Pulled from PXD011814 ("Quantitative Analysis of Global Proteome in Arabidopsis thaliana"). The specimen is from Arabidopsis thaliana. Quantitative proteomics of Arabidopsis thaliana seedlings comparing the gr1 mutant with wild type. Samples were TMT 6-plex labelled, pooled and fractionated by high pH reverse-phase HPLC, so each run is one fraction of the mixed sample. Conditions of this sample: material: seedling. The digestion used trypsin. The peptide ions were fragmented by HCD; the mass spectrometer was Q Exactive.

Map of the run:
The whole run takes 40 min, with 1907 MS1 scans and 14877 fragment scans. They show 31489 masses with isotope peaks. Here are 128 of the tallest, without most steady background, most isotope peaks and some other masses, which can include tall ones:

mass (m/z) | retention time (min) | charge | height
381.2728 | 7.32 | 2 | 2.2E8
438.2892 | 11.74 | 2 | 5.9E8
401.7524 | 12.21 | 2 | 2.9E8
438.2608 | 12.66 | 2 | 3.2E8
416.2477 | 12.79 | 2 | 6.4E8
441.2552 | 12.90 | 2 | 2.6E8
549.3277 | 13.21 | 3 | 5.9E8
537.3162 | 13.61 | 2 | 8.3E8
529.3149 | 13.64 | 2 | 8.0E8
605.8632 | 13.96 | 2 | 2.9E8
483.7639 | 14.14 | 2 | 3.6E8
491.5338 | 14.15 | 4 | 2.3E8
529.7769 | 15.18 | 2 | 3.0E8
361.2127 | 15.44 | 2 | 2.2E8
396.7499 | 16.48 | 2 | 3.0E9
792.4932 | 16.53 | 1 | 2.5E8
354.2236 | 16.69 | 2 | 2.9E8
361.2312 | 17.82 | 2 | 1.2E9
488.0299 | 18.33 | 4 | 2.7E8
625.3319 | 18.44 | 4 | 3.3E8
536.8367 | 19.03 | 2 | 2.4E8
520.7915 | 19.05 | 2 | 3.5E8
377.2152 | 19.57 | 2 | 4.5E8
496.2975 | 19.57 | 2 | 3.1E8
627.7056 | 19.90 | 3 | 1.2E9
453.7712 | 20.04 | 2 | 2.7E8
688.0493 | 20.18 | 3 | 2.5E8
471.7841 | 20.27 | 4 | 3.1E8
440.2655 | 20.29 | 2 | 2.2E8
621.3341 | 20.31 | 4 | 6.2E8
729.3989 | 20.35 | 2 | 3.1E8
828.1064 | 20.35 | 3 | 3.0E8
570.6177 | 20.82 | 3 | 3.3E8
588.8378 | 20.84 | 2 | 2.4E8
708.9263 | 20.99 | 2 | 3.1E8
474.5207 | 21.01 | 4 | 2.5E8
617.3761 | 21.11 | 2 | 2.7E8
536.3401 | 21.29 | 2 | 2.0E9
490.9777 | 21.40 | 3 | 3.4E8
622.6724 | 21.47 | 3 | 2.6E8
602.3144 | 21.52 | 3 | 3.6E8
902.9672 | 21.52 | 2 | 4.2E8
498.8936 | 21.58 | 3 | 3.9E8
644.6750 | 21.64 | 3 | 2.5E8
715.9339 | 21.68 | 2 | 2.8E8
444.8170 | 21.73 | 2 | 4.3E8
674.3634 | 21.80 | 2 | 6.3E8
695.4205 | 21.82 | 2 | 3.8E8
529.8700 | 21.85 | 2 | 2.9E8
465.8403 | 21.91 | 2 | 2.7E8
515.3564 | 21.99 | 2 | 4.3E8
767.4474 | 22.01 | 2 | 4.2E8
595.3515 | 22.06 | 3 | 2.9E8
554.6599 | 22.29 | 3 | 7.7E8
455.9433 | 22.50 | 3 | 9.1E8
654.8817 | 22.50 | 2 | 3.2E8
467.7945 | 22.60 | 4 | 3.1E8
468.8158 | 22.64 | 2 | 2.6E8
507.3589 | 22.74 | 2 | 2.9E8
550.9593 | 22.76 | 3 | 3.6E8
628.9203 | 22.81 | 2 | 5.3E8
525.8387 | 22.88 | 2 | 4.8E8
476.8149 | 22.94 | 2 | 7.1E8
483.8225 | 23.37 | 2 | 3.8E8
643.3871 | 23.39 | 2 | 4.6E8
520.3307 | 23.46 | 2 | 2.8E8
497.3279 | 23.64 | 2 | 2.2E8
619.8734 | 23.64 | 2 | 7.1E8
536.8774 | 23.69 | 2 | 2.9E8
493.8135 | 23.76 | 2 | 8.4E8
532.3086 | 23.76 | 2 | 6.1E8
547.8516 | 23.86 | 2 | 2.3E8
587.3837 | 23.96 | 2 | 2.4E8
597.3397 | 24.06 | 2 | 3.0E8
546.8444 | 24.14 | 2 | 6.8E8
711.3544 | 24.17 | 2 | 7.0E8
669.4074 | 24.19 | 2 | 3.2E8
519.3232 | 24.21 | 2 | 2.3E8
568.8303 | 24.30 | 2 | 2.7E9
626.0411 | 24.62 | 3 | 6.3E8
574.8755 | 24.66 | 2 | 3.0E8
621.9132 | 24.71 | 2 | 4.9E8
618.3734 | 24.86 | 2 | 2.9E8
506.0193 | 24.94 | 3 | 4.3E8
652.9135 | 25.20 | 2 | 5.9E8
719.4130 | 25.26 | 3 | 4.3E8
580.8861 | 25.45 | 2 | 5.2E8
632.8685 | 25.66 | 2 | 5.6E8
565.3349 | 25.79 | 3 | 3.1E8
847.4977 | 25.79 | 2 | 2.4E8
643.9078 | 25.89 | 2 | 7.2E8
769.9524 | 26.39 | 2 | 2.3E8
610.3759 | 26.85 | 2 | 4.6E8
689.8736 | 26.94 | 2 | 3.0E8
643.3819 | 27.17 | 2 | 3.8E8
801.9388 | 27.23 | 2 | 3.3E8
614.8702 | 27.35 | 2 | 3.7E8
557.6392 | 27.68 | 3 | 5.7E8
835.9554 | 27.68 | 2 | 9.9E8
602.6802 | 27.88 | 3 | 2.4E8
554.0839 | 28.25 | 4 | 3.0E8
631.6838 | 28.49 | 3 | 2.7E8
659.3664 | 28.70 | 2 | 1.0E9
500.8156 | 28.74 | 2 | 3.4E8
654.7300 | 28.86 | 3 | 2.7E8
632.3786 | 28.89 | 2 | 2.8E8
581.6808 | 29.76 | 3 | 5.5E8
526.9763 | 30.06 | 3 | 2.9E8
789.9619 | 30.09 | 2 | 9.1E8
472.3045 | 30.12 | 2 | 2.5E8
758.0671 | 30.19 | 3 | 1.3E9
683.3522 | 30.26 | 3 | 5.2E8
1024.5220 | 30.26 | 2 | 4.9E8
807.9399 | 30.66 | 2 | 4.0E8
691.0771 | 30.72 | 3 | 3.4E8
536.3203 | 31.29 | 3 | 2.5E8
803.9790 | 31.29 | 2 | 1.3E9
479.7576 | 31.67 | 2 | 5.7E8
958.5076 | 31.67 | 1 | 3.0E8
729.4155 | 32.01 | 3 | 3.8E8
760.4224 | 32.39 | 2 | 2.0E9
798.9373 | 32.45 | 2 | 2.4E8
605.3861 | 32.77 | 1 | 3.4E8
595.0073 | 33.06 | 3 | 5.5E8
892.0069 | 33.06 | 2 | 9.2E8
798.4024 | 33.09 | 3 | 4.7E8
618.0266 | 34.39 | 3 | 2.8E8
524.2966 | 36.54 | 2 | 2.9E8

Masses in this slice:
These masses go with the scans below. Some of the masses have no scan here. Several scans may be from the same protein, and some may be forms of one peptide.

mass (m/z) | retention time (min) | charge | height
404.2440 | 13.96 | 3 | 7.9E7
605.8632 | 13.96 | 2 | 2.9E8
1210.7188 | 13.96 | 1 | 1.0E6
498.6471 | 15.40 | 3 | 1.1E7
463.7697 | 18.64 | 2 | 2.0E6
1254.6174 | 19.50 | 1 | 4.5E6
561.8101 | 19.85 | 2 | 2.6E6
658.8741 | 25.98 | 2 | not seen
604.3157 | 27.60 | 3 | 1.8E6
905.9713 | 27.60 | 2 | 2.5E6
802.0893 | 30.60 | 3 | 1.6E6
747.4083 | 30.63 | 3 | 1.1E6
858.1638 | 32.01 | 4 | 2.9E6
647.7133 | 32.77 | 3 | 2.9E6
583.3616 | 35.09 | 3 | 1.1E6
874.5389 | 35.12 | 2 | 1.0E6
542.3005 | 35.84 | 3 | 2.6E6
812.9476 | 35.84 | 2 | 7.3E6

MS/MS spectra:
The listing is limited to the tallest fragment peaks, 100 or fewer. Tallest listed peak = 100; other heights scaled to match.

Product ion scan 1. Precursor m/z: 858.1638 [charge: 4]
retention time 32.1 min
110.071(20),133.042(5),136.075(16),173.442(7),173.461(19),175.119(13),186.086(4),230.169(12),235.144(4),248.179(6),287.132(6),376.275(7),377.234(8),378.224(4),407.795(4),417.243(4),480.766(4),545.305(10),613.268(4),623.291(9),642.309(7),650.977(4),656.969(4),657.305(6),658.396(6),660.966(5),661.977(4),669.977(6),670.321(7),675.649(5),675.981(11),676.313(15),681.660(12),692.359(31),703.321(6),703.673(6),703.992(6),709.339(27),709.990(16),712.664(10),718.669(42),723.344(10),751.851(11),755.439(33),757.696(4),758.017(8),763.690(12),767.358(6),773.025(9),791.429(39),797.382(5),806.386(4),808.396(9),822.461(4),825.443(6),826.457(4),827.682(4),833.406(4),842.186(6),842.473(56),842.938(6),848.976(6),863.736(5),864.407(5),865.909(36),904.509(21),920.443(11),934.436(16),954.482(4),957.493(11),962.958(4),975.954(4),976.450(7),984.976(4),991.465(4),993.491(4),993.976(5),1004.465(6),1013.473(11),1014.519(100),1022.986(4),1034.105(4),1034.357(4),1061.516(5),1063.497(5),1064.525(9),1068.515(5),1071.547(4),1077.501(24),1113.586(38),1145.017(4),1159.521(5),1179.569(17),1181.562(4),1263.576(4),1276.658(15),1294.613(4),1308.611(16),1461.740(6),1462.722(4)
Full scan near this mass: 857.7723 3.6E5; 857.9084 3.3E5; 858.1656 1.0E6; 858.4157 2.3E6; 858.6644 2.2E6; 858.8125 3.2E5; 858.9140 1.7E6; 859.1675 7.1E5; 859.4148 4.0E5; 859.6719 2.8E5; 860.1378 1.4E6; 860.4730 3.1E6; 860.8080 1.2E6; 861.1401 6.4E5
Ion assignments:
1014.519,y9
842.473,y7
718.669,b16(3+)
791.429,b4
1113.586,y10
865.909,b12(2+)
755.439,y6
692.359,b3
1077.501,b16(2+)
904.509,b5
110.071,Imm-H
1179.569,b7
136.075,Imm-Y
1308.611,b8
934.436,b13(2+)
1276.658,y11
676.313,b15(3+) iso1
175.119,y1
230.169,cleaved tag
1013.473,b15(2+)
957.493,y8
751.851,b10(2+)
675.981,b15(3+)
723.344,b9(2+)
545.305,y4
1064.525,b6
773.025,b17(3+)
808.396,b11(2+)
623.291,b13(3+)
377.234,b1
976.450,b14-18(2+) iso1
1004.465,b15-18(2+)
825.443,y7-17
657.305,b14(3+) iso1
1461.740,y13
658.396,y5
287.132,y2-17
1061.516,y19(2+)
133.042,Imm-C(cam)
1263.576,y22(2+)
417.243,y3
984.976,b14(2+)
656.969,b14(3+)
378.224,y6(2+)
975.954,b14-18(2+)
186.086,internal GQ
Candidate: (tmt)-FWEVIC(cam)DEHGIDHTGQYVGDSPLQLER, confident, 99%

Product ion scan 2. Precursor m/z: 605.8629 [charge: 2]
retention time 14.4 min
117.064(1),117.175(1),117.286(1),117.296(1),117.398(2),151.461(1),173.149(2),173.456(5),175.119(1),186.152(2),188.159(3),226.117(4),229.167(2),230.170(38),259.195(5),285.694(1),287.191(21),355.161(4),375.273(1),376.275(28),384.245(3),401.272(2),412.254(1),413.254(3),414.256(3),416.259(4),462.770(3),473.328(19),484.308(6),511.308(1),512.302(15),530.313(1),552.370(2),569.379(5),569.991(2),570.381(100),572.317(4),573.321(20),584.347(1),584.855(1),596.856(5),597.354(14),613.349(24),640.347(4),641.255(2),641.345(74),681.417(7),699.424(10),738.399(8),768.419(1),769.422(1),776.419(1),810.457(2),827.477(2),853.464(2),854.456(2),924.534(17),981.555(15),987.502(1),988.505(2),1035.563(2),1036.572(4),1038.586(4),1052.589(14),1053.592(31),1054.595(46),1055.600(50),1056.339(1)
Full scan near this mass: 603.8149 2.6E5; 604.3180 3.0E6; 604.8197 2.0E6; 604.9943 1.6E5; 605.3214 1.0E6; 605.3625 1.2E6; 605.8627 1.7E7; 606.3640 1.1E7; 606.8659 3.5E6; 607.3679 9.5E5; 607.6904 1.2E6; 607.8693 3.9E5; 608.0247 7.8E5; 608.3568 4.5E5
Ion assignments:
570.381,y3
641.345,b4
230.170,cleaved tag
376.275,y1
613.349,a4
287.191,b1
473.328,y2
924.534,y6
512.302,b3
597.354,precursor-17(2+)
699.424,y4
738.399,b5
681.417,y4-18
484.308,a3
259.195,a1
596.856,precursor-18(2+)
226.117,internal PQ
355.161,internal PQE
384.245,b2
462.770,y6(2+)
552.370,y3-18
827.477,y5
810.457,y5-17
Candidate: (tmt)-GPQEPPK(tmt), confident, 99%

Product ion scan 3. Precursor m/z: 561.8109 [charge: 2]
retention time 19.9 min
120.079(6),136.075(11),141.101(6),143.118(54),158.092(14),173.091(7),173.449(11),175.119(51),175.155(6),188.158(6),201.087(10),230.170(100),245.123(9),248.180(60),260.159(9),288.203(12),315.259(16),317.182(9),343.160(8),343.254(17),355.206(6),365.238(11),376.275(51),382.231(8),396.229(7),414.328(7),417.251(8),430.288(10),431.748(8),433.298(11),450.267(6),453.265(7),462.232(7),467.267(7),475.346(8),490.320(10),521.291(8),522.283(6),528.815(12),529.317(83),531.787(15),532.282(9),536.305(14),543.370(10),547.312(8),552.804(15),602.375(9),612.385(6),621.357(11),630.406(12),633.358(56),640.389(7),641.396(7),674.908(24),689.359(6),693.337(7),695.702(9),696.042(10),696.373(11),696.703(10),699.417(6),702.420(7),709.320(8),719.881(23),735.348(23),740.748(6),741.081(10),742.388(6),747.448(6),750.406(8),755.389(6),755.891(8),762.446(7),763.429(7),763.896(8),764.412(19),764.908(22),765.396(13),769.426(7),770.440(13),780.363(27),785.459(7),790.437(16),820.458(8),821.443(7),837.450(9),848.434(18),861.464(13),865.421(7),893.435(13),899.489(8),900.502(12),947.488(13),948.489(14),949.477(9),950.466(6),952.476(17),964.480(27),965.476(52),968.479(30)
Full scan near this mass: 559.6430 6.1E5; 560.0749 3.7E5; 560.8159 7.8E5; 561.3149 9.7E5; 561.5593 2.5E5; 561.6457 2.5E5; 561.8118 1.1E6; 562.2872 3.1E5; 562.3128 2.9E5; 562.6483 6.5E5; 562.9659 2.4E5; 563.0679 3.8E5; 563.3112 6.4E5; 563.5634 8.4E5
Ion assignments:
230.170,cleaved tag
175.119,y1
780.363,y7
343.254,b1
790.437,b5
315.259,a1
552.804,precursor-18(2+)
158.092,y1-17
948.489,b7
861.464,b6
630.406,b4
543.370,b3
430.288,b2
245.123,y2-17
693.337,y6
612.385,b4-18
Candidate: (tmt)-LSLSC(cam)ASR, probable, 95%

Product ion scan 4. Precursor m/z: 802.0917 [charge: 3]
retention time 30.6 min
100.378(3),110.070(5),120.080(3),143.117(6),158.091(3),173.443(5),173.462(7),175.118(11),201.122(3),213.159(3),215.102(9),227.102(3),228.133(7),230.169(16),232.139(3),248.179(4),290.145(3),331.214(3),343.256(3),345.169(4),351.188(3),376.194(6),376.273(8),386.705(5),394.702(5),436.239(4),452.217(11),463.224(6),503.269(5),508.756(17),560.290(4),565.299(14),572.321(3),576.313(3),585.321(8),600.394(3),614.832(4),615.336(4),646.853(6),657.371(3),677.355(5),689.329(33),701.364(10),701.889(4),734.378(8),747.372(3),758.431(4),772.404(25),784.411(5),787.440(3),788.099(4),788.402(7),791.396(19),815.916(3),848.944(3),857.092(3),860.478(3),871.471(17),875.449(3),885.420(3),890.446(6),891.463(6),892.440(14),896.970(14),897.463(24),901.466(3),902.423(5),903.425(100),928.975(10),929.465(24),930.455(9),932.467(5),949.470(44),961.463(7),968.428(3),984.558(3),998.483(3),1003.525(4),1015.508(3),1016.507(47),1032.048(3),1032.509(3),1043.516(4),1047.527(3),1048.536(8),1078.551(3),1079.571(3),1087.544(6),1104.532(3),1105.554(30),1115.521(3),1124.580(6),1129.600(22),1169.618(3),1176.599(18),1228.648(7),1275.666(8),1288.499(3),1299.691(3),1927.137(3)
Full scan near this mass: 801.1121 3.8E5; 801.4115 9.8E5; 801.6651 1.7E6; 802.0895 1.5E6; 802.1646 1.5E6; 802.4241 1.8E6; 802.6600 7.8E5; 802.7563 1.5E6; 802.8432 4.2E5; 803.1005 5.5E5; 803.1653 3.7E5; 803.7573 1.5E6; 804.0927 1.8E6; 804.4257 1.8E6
Ion assignments:
903.425,b7
1016.507,b8
949.470,y11
689.329,b5
1105.554,y13
1129.600,b9
791.396,y9
1176.599,y14
230.169,cleaved tag
892.440,y10
175.118,y1
215.102,internal VD
734.378,y8
1275.666,y15
1048.536,y12
228.133,internal VAG
1228.648,b10
788.402,b6
463.224,y5
1087.544,y13-18
376.194,y4
503.269,b3
677.355,y7
560.290,b4
576.313,y6
201.122,internal LS
998.483,b8-18
232.139,y2
1299.691,b11
213.159,internal LV
885.420,b7-18
158.091,y1-17
Candidate: (tmt)-DSAGEVDILVAGVGTGGTLSGSGR, confident, 99%

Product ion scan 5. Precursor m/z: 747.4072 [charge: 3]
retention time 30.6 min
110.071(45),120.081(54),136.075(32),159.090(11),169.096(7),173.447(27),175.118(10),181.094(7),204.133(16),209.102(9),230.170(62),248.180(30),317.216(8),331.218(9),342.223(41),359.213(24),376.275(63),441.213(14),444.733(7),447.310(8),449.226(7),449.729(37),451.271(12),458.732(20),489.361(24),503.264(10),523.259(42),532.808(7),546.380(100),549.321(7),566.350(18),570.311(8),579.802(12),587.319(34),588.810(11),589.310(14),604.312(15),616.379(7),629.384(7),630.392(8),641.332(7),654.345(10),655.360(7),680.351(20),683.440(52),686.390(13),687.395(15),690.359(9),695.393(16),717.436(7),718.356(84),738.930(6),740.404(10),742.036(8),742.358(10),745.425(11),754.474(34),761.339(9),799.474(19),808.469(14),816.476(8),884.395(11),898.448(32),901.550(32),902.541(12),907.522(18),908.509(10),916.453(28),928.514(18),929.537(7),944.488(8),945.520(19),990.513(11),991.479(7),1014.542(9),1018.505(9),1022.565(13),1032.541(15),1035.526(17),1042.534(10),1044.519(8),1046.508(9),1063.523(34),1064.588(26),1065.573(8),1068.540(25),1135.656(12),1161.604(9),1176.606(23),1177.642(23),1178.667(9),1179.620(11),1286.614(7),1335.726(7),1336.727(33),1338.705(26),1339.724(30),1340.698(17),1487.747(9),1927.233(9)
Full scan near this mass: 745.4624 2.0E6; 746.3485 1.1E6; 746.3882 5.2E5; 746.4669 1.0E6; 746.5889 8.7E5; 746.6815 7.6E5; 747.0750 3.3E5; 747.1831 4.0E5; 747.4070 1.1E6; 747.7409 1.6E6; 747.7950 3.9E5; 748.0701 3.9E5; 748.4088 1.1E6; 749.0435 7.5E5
Ion assignments:
546.380,y3
718.356,b5
376.275,y1
230.170,cleaved tag
120.081,Imm-F
683.440,y4
110.071,Imm-H
342.223,y4(2+)
754.474,y5
1063.523,b8
901.550,y6
136.075,Imm-Y
898.448,b7-18
916.453,b7
489.361,y2
359.213,b1
1176.606,b9
1035.526,a8
604.312,b4
451.271,y6(2+)
503.264,b3
1046.508,b8-17
331.218,a1
690.359,a5
209.102,internal AH
532.808,y7(2+)
Candidate: (tmt)-EGSTNPTFLYFAHGLK(tmt), confident, 99%

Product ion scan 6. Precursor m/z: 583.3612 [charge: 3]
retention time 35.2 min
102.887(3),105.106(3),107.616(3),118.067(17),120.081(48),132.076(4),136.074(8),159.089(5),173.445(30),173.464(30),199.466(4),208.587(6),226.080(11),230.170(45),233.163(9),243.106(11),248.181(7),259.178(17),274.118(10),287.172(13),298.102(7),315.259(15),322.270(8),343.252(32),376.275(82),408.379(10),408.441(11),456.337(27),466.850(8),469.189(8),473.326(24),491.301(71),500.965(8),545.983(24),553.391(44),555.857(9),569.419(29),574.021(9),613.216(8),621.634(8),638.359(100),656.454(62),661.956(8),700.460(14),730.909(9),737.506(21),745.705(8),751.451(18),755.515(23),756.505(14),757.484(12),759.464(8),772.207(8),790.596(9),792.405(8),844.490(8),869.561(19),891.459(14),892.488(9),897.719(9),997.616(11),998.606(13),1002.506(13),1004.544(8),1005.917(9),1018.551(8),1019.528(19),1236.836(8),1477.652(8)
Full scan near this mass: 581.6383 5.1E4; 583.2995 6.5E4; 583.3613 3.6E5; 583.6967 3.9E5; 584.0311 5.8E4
Ion assignments:
638.359,y3
376.275,y1
491.301,y2
656.454,b4
120.081,Imm-F
230.170,cleaved tag
343.252,b1
569.419,b3
456.337,b2
755.515,b5
737.506,b5-18
869.561,b6
751.451,y4
315.259,a1
243.106,internal NQ
997.616,b7
Candidate: (tmt)-IIISVNQLFDK(tmt), confident, 99%

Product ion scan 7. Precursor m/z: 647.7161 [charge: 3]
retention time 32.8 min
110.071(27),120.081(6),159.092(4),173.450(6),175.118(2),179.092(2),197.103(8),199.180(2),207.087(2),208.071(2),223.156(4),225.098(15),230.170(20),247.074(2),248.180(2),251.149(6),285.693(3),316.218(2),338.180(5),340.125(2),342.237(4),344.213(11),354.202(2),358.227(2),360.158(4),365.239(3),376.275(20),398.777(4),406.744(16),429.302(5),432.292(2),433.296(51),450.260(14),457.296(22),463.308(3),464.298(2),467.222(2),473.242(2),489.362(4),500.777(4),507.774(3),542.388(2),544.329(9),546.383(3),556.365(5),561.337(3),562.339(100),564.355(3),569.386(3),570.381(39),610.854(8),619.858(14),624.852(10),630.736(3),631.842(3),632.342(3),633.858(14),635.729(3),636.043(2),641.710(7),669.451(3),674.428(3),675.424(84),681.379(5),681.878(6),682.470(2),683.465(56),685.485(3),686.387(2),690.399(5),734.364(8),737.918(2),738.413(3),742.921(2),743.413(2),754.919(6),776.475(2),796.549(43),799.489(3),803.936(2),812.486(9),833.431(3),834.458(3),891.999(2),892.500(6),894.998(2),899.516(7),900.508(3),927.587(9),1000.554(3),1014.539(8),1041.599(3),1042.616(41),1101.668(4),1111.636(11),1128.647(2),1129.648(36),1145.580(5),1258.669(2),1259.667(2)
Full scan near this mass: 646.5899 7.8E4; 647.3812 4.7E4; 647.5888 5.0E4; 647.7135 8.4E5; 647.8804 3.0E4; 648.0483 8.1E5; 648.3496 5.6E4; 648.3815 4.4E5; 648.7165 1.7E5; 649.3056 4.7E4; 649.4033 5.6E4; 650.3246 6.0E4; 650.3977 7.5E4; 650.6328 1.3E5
Ion assignments:
562.339,y3
675.424,y4
683.465,b4
433.296,y2
796.549,b5
1042.616,b7
570.381,b3
1129.648,b8
110.071,Imm-H
457.296,b2
376.275,y1
230.170,cleaved tag
406.744,y5(2+)
225.098,internal SH
633.858,b9(2+)
450.260,y6(2+)
1111.636,b8-18
344.213,b1
624.852,b9-18(2+)
927.587,b6
544.329,y3-18
812.486,y5
1014.539,y7
197.103,internal SH-28
641.710,precursor-18(3+)
899.516,y6
754.919,b11(2+)
251.149,internal HL
429.302,a2
338.180,internal SHL
1145.580,y8
690.399,b10(2+)
223.156,internal HL-28
360.158,internal LMD
507.774,y7(2+)
340.125,internal DSH
247.074,internal MD
1259.667,y9 iso1
1258.669,y9
542.388,a3
207.087,internal SH-18
473.242,internal LLMD
742.921,y11(2+)
467.222,internal SHLE
316.218,a1
Candidate: (tmt)-NIILLMDSHLEGK(tmt), probable, 90%

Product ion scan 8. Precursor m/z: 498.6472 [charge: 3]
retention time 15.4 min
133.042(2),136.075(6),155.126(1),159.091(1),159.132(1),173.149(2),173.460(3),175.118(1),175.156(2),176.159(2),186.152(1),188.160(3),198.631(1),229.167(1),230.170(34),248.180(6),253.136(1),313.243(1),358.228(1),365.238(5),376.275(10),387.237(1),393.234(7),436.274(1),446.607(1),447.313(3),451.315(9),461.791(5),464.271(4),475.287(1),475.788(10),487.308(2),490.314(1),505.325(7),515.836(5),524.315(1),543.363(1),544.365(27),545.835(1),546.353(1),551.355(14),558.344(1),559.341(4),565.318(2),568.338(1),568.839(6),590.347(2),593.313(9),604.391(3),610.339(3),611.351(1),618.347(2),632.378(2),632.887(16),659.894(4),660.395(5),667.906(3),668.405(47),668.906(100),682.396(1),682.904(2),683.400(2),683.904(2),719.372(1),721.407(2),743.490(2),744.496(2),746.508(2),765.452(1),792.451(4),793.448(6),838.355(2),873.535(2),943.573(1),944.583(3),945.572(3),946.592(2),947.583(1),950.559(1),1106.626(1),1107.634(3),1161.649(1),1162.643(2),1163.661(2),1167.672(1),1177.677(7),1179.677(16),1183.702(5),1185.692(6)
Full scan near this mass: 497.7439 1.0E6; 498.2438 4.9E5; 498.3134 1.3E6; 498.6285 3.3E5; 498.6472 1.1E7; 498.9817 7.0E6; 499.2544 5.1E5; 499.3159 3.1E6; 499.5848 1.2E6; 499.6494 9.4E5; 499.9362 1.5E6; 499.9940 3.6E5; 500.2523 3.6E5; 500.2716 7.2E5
Ion assignments:
230.170,cleaved tag
544.365,y3
551.355,y6(2+)
376.275,y1
475.788,b4(2+)
593.313,b3
451.315,y4(2+)
393.234,b1
136.075,Imm-Y
365.238,a1
515.836,y5(2+)
464.271,b2
447.313,y2
565.318,a3
558.344,internal AEK(tmt)
436.274,a2
524.315,b5(2+)
Candidate: (tmt)-YAEK(tmt)PAK(tmt), confident, 99%

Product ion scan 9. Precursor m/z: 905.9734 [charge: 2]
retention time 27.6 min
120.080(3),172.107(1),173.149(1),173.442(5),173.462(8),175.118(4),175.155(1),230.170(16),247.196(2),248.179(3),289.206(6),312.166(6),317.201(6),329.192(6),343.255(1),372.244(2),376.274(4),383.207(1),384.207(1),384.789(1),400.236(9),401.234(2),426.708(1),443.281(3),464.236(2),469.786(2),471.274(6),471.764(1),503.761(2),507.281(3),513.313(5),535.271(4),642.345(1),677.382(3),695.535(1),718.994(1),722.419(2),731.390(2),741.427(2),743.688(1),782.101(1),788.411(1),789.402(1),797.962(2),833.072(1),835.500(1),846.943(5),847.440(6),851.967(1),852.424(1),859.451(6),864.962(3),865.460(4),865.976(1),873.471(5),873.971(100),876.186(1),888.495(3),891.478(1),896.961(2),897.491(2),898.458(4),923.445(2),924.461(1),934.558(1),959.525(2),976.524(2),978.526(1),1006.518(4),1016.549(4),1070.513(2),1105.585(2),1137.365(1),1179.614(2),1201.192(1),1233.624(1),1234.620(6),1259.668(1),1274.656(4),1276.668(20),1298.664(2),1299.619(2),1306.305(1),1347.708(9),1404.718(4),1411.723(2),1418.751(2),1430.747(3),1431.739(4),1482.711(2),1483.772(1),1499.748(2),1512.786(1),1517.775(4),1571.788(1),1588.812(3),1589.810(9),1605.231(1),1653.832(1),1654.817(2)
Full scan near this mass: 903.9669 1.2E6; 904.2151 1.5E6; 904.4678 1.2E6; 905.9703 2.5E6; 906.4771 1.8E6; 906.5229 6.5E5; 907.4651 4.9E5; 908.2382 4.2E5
Ion assignments:
873.971,precursor-64(2+)
1276.668,y12
230.170,cleaved tag
1347.708,y13
400.236,y4
289.206,a1
471.274,b3-64
1234.620,b10-64
317.201,b1
312.166,y3-17
329.192,y3
859.451,b7-64
513.313,y5
1006.518,b8-64
1431.739,y14-64 iso1
175.118,y1
1016.549,y10
535.271,b3
1430.747,y14-64
120.080,Imm-F
507.281,a3
888.495,y8
464.236,b2
1179.614,y11
896.961,precursor-18(2+)
923.445,b7
959.525,y9
1418.751,b12-64
1070.513,b8
1105.585,b9-64
741.427,y7
1411.723,b11
731.390,b5-64
642.345,y6
788.411,b6-64
852.424,b6
383.207,y4-17
Candidate: (tmt)-SM(ox)APYGAFVEIAPGR, confident, 99%

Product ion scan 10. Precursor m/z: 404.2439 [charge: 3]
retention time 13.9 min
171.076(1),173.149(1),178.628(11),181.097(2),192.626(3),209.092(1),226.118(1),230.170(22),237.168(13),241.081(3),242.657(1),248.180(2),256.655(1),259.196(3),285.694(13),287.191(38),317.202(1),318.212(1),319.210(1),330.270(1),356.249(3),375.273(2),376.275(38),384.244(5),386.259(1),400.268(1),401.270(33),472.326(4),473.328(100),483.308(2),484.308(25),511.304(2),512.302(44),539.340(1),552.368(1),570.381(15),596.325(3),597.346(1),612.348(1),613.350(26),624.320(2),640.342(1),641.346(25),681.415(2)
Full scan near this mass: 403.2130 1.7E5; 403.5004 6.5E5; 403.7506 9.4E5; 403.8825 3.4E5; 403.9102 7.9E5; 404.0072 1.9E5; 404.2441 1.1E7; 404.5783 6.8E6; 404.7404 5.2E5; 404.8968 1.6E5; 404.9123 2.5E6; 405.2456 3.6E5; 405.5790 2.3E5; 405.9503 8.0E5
The same neutral mass as scan 2, at another charge. The peaks in common include scan 2's b1, b2, b3, b4, y1, y2 and y3.
Ion assignments:
473.328,y2
512.302,b3
376.275,y1
287.191,b1
613.350,a4
484.308,a3
641.346,b4
230.170,cleaved tag
570.381,y3
237.168,y2(2+)
285.694,y3(2+)
384.244,b2
356.249,a2
259.196,a1
624.320,b4-17
681.415,y4-18
226.118,internal PQ
552.368,y3-18
Candidate: (tmt)-GPQEPPK(tmt), confident, 99%

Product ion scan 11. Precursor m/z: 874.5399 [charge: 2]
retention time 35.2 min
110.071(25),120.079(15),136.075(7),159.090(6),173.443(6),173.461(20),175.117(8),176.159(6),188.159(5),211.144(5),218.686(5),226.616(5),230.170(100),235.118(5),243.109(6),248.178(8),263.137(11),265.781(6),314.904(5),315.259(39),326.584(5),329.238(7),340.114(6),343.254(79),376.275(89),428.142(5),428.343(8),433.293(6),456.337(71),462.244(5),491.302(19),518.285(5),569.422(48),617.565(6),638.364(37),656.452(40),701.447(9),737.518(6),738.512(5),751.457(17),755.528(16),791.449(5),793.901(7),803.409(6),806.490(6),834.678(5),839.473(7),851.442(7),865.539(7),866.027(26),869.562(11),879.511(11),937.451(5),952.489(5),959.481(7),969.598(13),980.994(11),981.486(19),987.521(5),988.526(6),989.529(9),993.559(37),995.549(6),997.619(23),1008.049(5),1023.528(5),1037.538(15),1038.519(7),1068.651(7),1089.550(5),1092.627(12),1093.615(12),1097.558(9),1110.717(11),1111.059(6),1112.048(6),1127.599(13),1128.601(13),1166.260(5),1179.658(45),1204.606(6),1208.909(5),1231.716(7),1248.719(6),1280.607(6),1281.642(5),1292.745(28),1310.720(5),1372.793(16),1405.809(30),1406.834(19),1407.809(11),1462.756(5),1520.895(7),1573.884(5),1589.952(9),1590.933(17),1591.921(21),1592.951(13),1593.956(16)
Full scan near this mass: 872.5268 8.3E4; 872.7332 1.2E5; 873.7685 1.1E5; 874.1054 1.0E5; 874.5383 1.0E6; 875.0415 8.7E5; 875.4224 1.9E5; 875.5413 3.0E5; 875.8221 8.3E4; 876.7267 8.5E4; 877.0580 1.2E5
Same neutral mass as scan 6, in a different charge state and at about the same time. Recurring here: that scan's b4, b5, b6, b7, y1, y2, y3 and y4.
Ion assignments:
230.170,cleaved tag
376.275,y1
343.254,b1
456.337,b2
569.422,b3
1179.658,y8
656.452,b4
315.259,a1
993.559,y6
638.364,y3
1405.809,y10
1292.745,y9
866.027,precursor-17(2+)
997.619,b7
491.302,y2
751.457,y4
755.528,b5
1372.793,b10
120.079,Imm-F
1092.627,y7
869.562,b6
1110.717,b8
879.511,y5
428.343,a2
865.539,precursor-18(2+)
737.518,b5-18
243.109,internal NQ
Candidate: (tmt)-IIISVNQLFDK(tmt), confident, 99%

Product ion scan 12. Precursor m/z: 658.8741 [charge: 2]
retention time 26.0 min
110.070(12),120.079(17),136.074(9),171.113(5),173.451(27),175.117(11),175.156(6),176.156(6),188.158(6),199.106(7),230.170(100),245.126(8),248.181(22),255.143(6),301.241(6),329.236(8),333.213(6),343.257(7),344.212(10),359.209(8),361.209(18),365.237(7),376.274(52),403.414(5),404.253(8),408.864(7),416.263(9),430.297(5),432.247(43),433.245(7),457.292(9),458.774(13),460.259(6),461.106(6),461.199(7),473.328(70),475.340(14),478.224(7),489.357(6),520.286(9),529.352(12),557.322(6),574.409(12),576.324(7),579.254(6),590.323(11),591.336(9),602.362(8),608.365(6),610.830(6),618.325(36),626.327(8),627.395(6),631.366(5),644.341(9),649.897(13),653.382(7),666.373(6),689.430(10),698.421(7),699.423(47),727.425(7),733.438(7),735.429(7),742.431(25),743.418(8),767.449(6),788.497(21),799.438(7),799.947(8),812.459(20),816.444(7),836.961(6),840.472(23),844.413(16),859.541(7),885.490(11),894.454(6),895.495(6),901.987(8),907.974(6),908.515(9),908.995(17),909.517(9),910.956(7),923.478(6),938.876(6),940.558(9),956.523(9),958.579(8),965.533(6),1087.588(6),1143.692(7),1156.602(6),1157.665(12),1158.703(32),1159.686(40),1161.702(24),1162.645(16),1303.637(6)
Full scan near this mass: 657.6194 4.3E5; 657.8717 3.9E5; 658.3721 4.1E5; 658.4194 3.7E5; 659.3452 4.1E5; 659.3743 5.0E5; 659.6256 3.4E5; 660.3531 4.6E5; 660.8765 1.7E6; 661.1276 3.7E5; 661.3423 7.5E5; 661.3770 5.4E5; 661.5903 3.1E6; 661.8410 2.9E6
Ion assignments:
230.170,cleaved tag
473.328,y2
376.274,y1
699.423,y4
432.247,b2
618.325,b3
361.209,b1
844.413,b5
885.490,y5
590.323,a3
956.523,y6
602.362,y3
404.253,a2
333.213,a1
Candidate: (tmt)-MAWPEPK(tmt), confident, 99%

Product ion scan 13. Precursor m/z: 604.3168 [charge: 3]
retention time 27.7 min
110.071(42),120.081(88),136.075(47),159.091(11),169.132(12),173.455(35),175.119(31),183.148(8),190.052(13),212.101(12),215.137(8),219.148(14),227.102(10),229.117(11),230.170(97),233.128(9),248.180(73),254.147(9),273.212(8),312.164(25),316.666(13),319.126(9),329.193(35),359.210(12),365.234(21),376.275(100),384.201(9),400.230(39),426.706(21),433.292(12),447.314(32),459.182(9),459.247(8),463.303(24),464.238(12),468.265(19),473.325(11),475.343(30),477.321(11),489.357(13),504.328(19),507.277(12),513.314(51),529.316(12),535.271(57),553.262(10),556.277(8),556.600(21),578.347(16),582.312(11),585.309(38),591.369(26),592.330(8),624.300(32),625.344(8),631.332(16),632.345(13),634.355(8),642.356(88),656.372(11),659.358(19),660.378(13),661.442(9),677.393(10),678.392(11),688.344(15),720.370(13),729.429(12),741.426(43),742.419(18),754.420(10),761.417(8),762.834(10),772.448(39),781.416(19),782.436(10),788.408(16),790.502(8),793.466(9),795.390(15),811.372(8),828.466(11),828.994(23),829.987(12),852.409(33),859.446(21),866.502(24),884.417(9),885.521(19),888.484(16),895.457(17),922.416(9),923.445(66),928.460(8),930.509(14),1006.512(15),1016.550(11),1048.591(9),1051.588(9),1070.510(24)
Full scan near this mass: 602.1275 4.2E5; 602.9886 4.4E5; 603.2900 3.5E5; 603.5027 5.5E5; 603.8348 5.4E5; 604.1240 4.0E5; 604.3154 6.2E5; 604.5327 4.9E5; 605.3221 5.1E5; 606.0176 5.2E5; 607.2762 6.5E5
Same neutral mass as scan 9, in a different charge state and at about the same time. Recurring here: that scan's y1, y3, y4, y5, y6, y7, y8 and y10.
Ion assignments:
230.170,cleaved tag
120.081,Imm-F
642.356,y6
923.445,b7
535.271,b3
513.314,y5
136.075,Imm-Y
741.426,y7
400.230,y4
329.193,y3
852.409,b6
175.119,y1
312.164,y3-17
1070.510,b8
859.446,b7-64
895.457,a7
788.408,b6-64
888.484,y8
795.390,b5
1006.512,b8-64
464.238,b2
507.277,a3
1016.550,y10
Candidate: (tmt)-SM(ox)APYGAFVEIAPGR, confident, 99%

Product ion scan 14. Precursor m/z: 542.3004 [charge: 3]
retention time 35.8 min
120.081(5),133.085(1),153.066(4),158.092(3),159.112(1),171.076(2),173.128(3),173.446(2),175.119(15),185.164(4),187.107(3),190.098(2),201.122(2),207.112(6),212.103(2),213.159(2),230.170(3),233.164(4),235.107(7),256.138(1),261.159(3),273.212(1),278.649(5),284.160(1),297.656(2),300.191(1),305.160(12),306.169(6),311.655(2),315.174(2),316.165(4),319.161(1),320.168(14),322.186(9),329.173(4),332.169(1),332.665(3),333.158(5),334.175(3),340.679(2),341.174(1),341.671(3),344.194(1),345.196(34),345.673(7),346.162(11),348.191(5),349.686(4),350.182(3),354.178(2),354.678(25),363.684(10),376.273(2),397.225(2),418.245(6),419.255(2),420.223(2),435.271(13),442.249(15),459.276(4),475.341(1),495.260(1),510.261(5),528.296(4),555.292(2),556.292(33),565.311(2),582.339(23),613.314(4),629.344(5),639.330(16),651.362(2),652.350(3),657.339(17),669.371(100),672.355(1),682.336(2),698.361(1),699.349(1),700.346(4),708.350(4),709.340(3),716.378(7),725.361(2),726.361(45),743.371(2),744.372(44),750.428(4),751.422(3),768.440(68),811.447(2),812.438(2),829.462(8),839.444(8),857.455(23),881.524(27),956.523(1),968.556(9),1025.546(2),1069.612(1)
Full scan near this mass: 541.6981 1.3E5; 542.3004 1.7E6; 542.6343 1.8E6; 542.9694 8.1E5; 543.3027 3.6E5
Ion assignments:
669.371,y5
768.440,y6
726.361,b5-18
744.372,b5
345.196,b1
556.292,b3
881.524,y7
582.339,y4
857.455,b6
657.339,b4
639.330,b4-18
175.119,y1
442.249,b2
435.271,y3
305.160,y2-17
968.556,y8
322.186,y2
829.462,a6
839.444,b6-18
716.378,a5
235.107,internal SF
207.112,internal SF-28
418.245,y3-17
120.081,Imm-F
348.191,internal SFL
629.344,a4
316.165,internal VSF-18
233.164,internal FL-28
528.296,a3
185.164,internal LV-28
750.428,y6-18
173.128,internal SL-28
261.159,internal FL
652.350,y5-17
158.092,y1-17
187.107,internal VS
230.170,cleaved tag
334.175,internal VSF
651.362,y5-18
1025.546,b8-18
565.311,y4-17
212.103,internal PN
201.122,internal SL
213.159,internal LV
956.523,b7
159.112,internal VS-28
300.191,internal SLV
495.260,internal SFLF
1069.612,y9
Candidate: (tmt)-DPNTSLVSFLFR, confident, 99%

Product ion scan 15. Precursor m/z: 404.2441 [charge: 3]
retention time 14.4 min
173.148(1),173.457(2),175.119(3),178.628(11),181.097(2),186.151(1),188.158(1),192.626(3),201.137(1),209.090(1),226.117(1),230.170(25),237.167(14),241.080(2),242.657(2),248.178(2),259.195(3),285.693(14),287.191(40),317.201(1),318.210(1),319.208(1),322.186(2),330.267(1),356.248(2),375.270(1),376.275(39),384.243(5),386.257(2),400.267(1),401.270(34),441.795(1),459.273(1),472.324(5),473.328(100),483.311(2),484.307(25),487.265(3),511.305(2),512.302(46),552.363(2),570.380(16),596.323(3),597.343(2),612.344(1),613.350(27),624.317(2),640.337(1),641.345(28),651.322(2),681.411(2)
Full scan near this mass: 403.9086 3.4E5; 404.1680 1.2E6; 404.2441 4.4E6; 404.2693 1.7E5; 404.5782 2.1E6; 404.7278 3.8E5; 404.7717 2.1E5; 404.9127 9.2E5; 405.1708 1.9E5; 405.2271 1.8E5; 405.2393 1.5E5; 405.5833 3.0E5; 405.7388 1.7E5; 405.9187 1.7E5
The same precursor as scan 10. Recurring here: that scan's b2, b3, b4, y1, y2, y2(2+), y3 and y3(2+).
Ion assignments:
473.328,y2
512.302,b3
287.191,b1
376.275,y1
641.345,b4
613.350,a4
230.170,cleaved tag
484.307,a3
570.380,y3
237.167,y2(2+)
285.693,y3(2+)
384.243,b2
259.195,a1
624.317,b4-17
681.411,y4-18
356.248,a2
226.117,internal PQ
Candidate: (tmt)-GPQEPPK(tmt), confident, 99%

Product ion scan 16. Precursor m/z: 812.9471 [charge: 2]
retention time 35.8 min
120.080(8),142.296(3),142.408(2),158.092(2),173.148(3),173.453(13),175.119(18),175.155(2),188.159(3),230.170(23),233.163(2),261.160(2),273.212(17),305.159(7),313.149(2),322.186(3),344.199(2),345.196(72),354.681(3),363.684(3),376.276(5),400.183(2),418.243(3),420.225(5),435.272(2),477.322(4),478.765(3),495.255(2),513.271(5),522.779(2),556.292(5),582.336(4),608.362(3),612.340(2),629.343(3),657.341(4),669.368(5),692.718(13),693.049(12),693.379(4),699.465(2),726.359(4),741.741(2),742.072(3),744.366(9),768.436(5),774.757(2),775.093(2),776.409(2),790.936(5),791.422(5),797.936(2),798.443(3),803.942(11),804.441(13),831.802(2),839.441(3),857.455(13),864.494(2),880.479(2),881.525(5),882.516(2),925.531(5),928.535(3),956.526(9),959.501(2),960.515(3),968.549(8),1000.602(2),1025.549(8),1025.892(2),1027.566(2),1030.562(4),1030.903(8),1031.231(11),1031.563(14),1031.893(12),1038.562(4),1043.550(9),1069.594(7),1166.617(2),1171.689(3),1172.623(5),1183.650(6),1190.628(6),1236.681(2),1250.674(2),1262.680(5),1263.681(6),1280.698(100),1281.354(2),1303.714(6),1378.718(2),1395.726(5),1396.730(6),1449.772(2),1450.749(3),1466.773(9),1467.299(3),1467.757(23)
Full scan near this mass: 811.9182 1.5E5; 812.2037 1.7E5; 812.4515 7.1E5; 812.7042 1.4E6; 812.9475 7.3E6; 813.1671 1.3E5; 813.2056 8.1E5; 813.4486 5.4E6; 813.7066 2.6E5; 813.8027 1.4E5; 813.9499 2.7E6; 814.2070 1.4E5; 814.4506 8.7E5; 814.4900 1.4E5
Same neutral mass as scan 14, at another charge and at about the same time. Recurring here: that scan's y2, y3, y4, y5, y6, y7, y8 and y9.
Ion assignments:
1280.698,y11
345.196,b1
230.170,cleaved tag
175.119,y1
857.455,b6
804.441,precursor-17(2+)
803.942,precursor-18(2+)
744.366,b5
956.526,b7
1043.550,b8
1025.549,b8-18
120.080,Imm-F
968.549,y8
1069.594,y9
305.159,y2-17
1263.681,y11-17
1303.714,b10
1190.628,b9
1183.650,y10
881.525,y7
669.368,y5
1172.623,b9-18
1262.680,y11-18
556.292,b3
768.436,y6
582.336,y4
726.359,b5-18
657.341,b4
418.243,y3-17
1450.749,b11
629.343,a4
322.186,y2
839.441,b6-18
400.183,internal PNTS
158.092,y1-17
233.163,internal FL-28
261.160,internal FL
864.494,y7-17
1166.617,y10-17
435.272,y3
313.149,internal PNT
Candidate: (tmt)-DPNTSLVSFLFR, confident, 99%

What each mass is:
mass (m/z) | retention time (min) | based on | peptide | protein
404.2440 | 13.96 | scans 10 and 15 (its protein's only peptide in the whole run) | (tmt)-GPQEPPK(tmt) | PSAH1 (or a close relative) (rests on one peptide)
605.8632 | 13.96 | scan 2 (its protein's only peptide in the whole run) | (tmt)-GPQEPPK(tmt) | PSAH1 (or a close relative) (rests on one peptide)
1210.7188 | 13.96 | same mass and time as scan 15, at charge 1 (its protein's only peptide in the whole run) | (tmt)-GPQEPPK(tmt) | PSAH1 (or a close relative) (rests on one peptide)
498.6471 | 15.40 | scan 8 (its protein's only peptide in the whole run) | (tmt)-YAEK(tmt)PAK(tmt) | ERD15 (rests on one peptide)
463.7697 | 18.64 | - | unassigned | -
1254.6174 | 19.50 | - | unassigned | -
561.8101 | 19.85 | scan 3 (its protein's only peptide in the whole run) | (tmt)-LSLSC(cam)ASR | PEX5 (rests on one peptide)
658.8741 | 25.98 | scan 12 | (tmt)-MAWPEPK(tmt) | BSK1
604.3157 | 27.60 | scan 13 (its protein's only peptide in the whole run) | (tmt)-SM(ox)APYGAFVEIAPGR | PNP1 (rests on one peptide)
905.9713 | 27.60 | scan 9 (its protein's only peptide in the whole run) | (tmt)-SM(ox)APYGAFVEIAPGR | PNP1 (rests on one peptide)
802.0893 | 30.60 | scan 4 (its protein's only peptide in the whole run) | (tmt)-DSAGEVDILVAGVGTGGTLSGSGR | CYSD1 (rests on one peptide)
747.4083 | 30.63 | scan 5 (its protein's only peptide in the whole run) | (tmt)-EGSTNPTFLYFAHGLK(tmt) | TCTP1 (rests on one peptide)
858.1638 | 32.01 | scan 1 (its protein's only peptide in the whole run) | (tmt)-FWEVIC(cam)DEHGIDHTGQYVGDSPLQLER | TUBB4 (rests on one peptide)
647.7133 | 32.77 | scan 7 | (tmt)-NIILLMDSHLEGK(tmt) | BSK1
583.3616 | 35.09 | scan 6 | (tmt)-IIISVNQLFDK(tmt) | 4CLL7
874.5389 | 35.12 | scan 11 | (tmt)-IIISVNQLFDK(tmt) | 4CLL7
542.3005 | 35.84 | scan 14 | (tmt)-DPNTSLVSFLFR | 4CLL7
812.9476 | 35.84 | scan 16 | (tmt)-DPNTSLVSFLFR | 4CLL7

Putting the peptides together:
- Scans 6, 11, 14 and 16: 2 peptides of 4-coumarate--CoA ligase-like 7 (4CLL7, Q9M0X9). These scans cover residues 24-35 and 129-139 of its 544 residues.
- Scans 7 and 12: 2 peptides of Serine/threonine-protein kinase BSK1 (BSK1, Q944A7). These scans cover residues 109-115 and 281-293 of its 512 residues.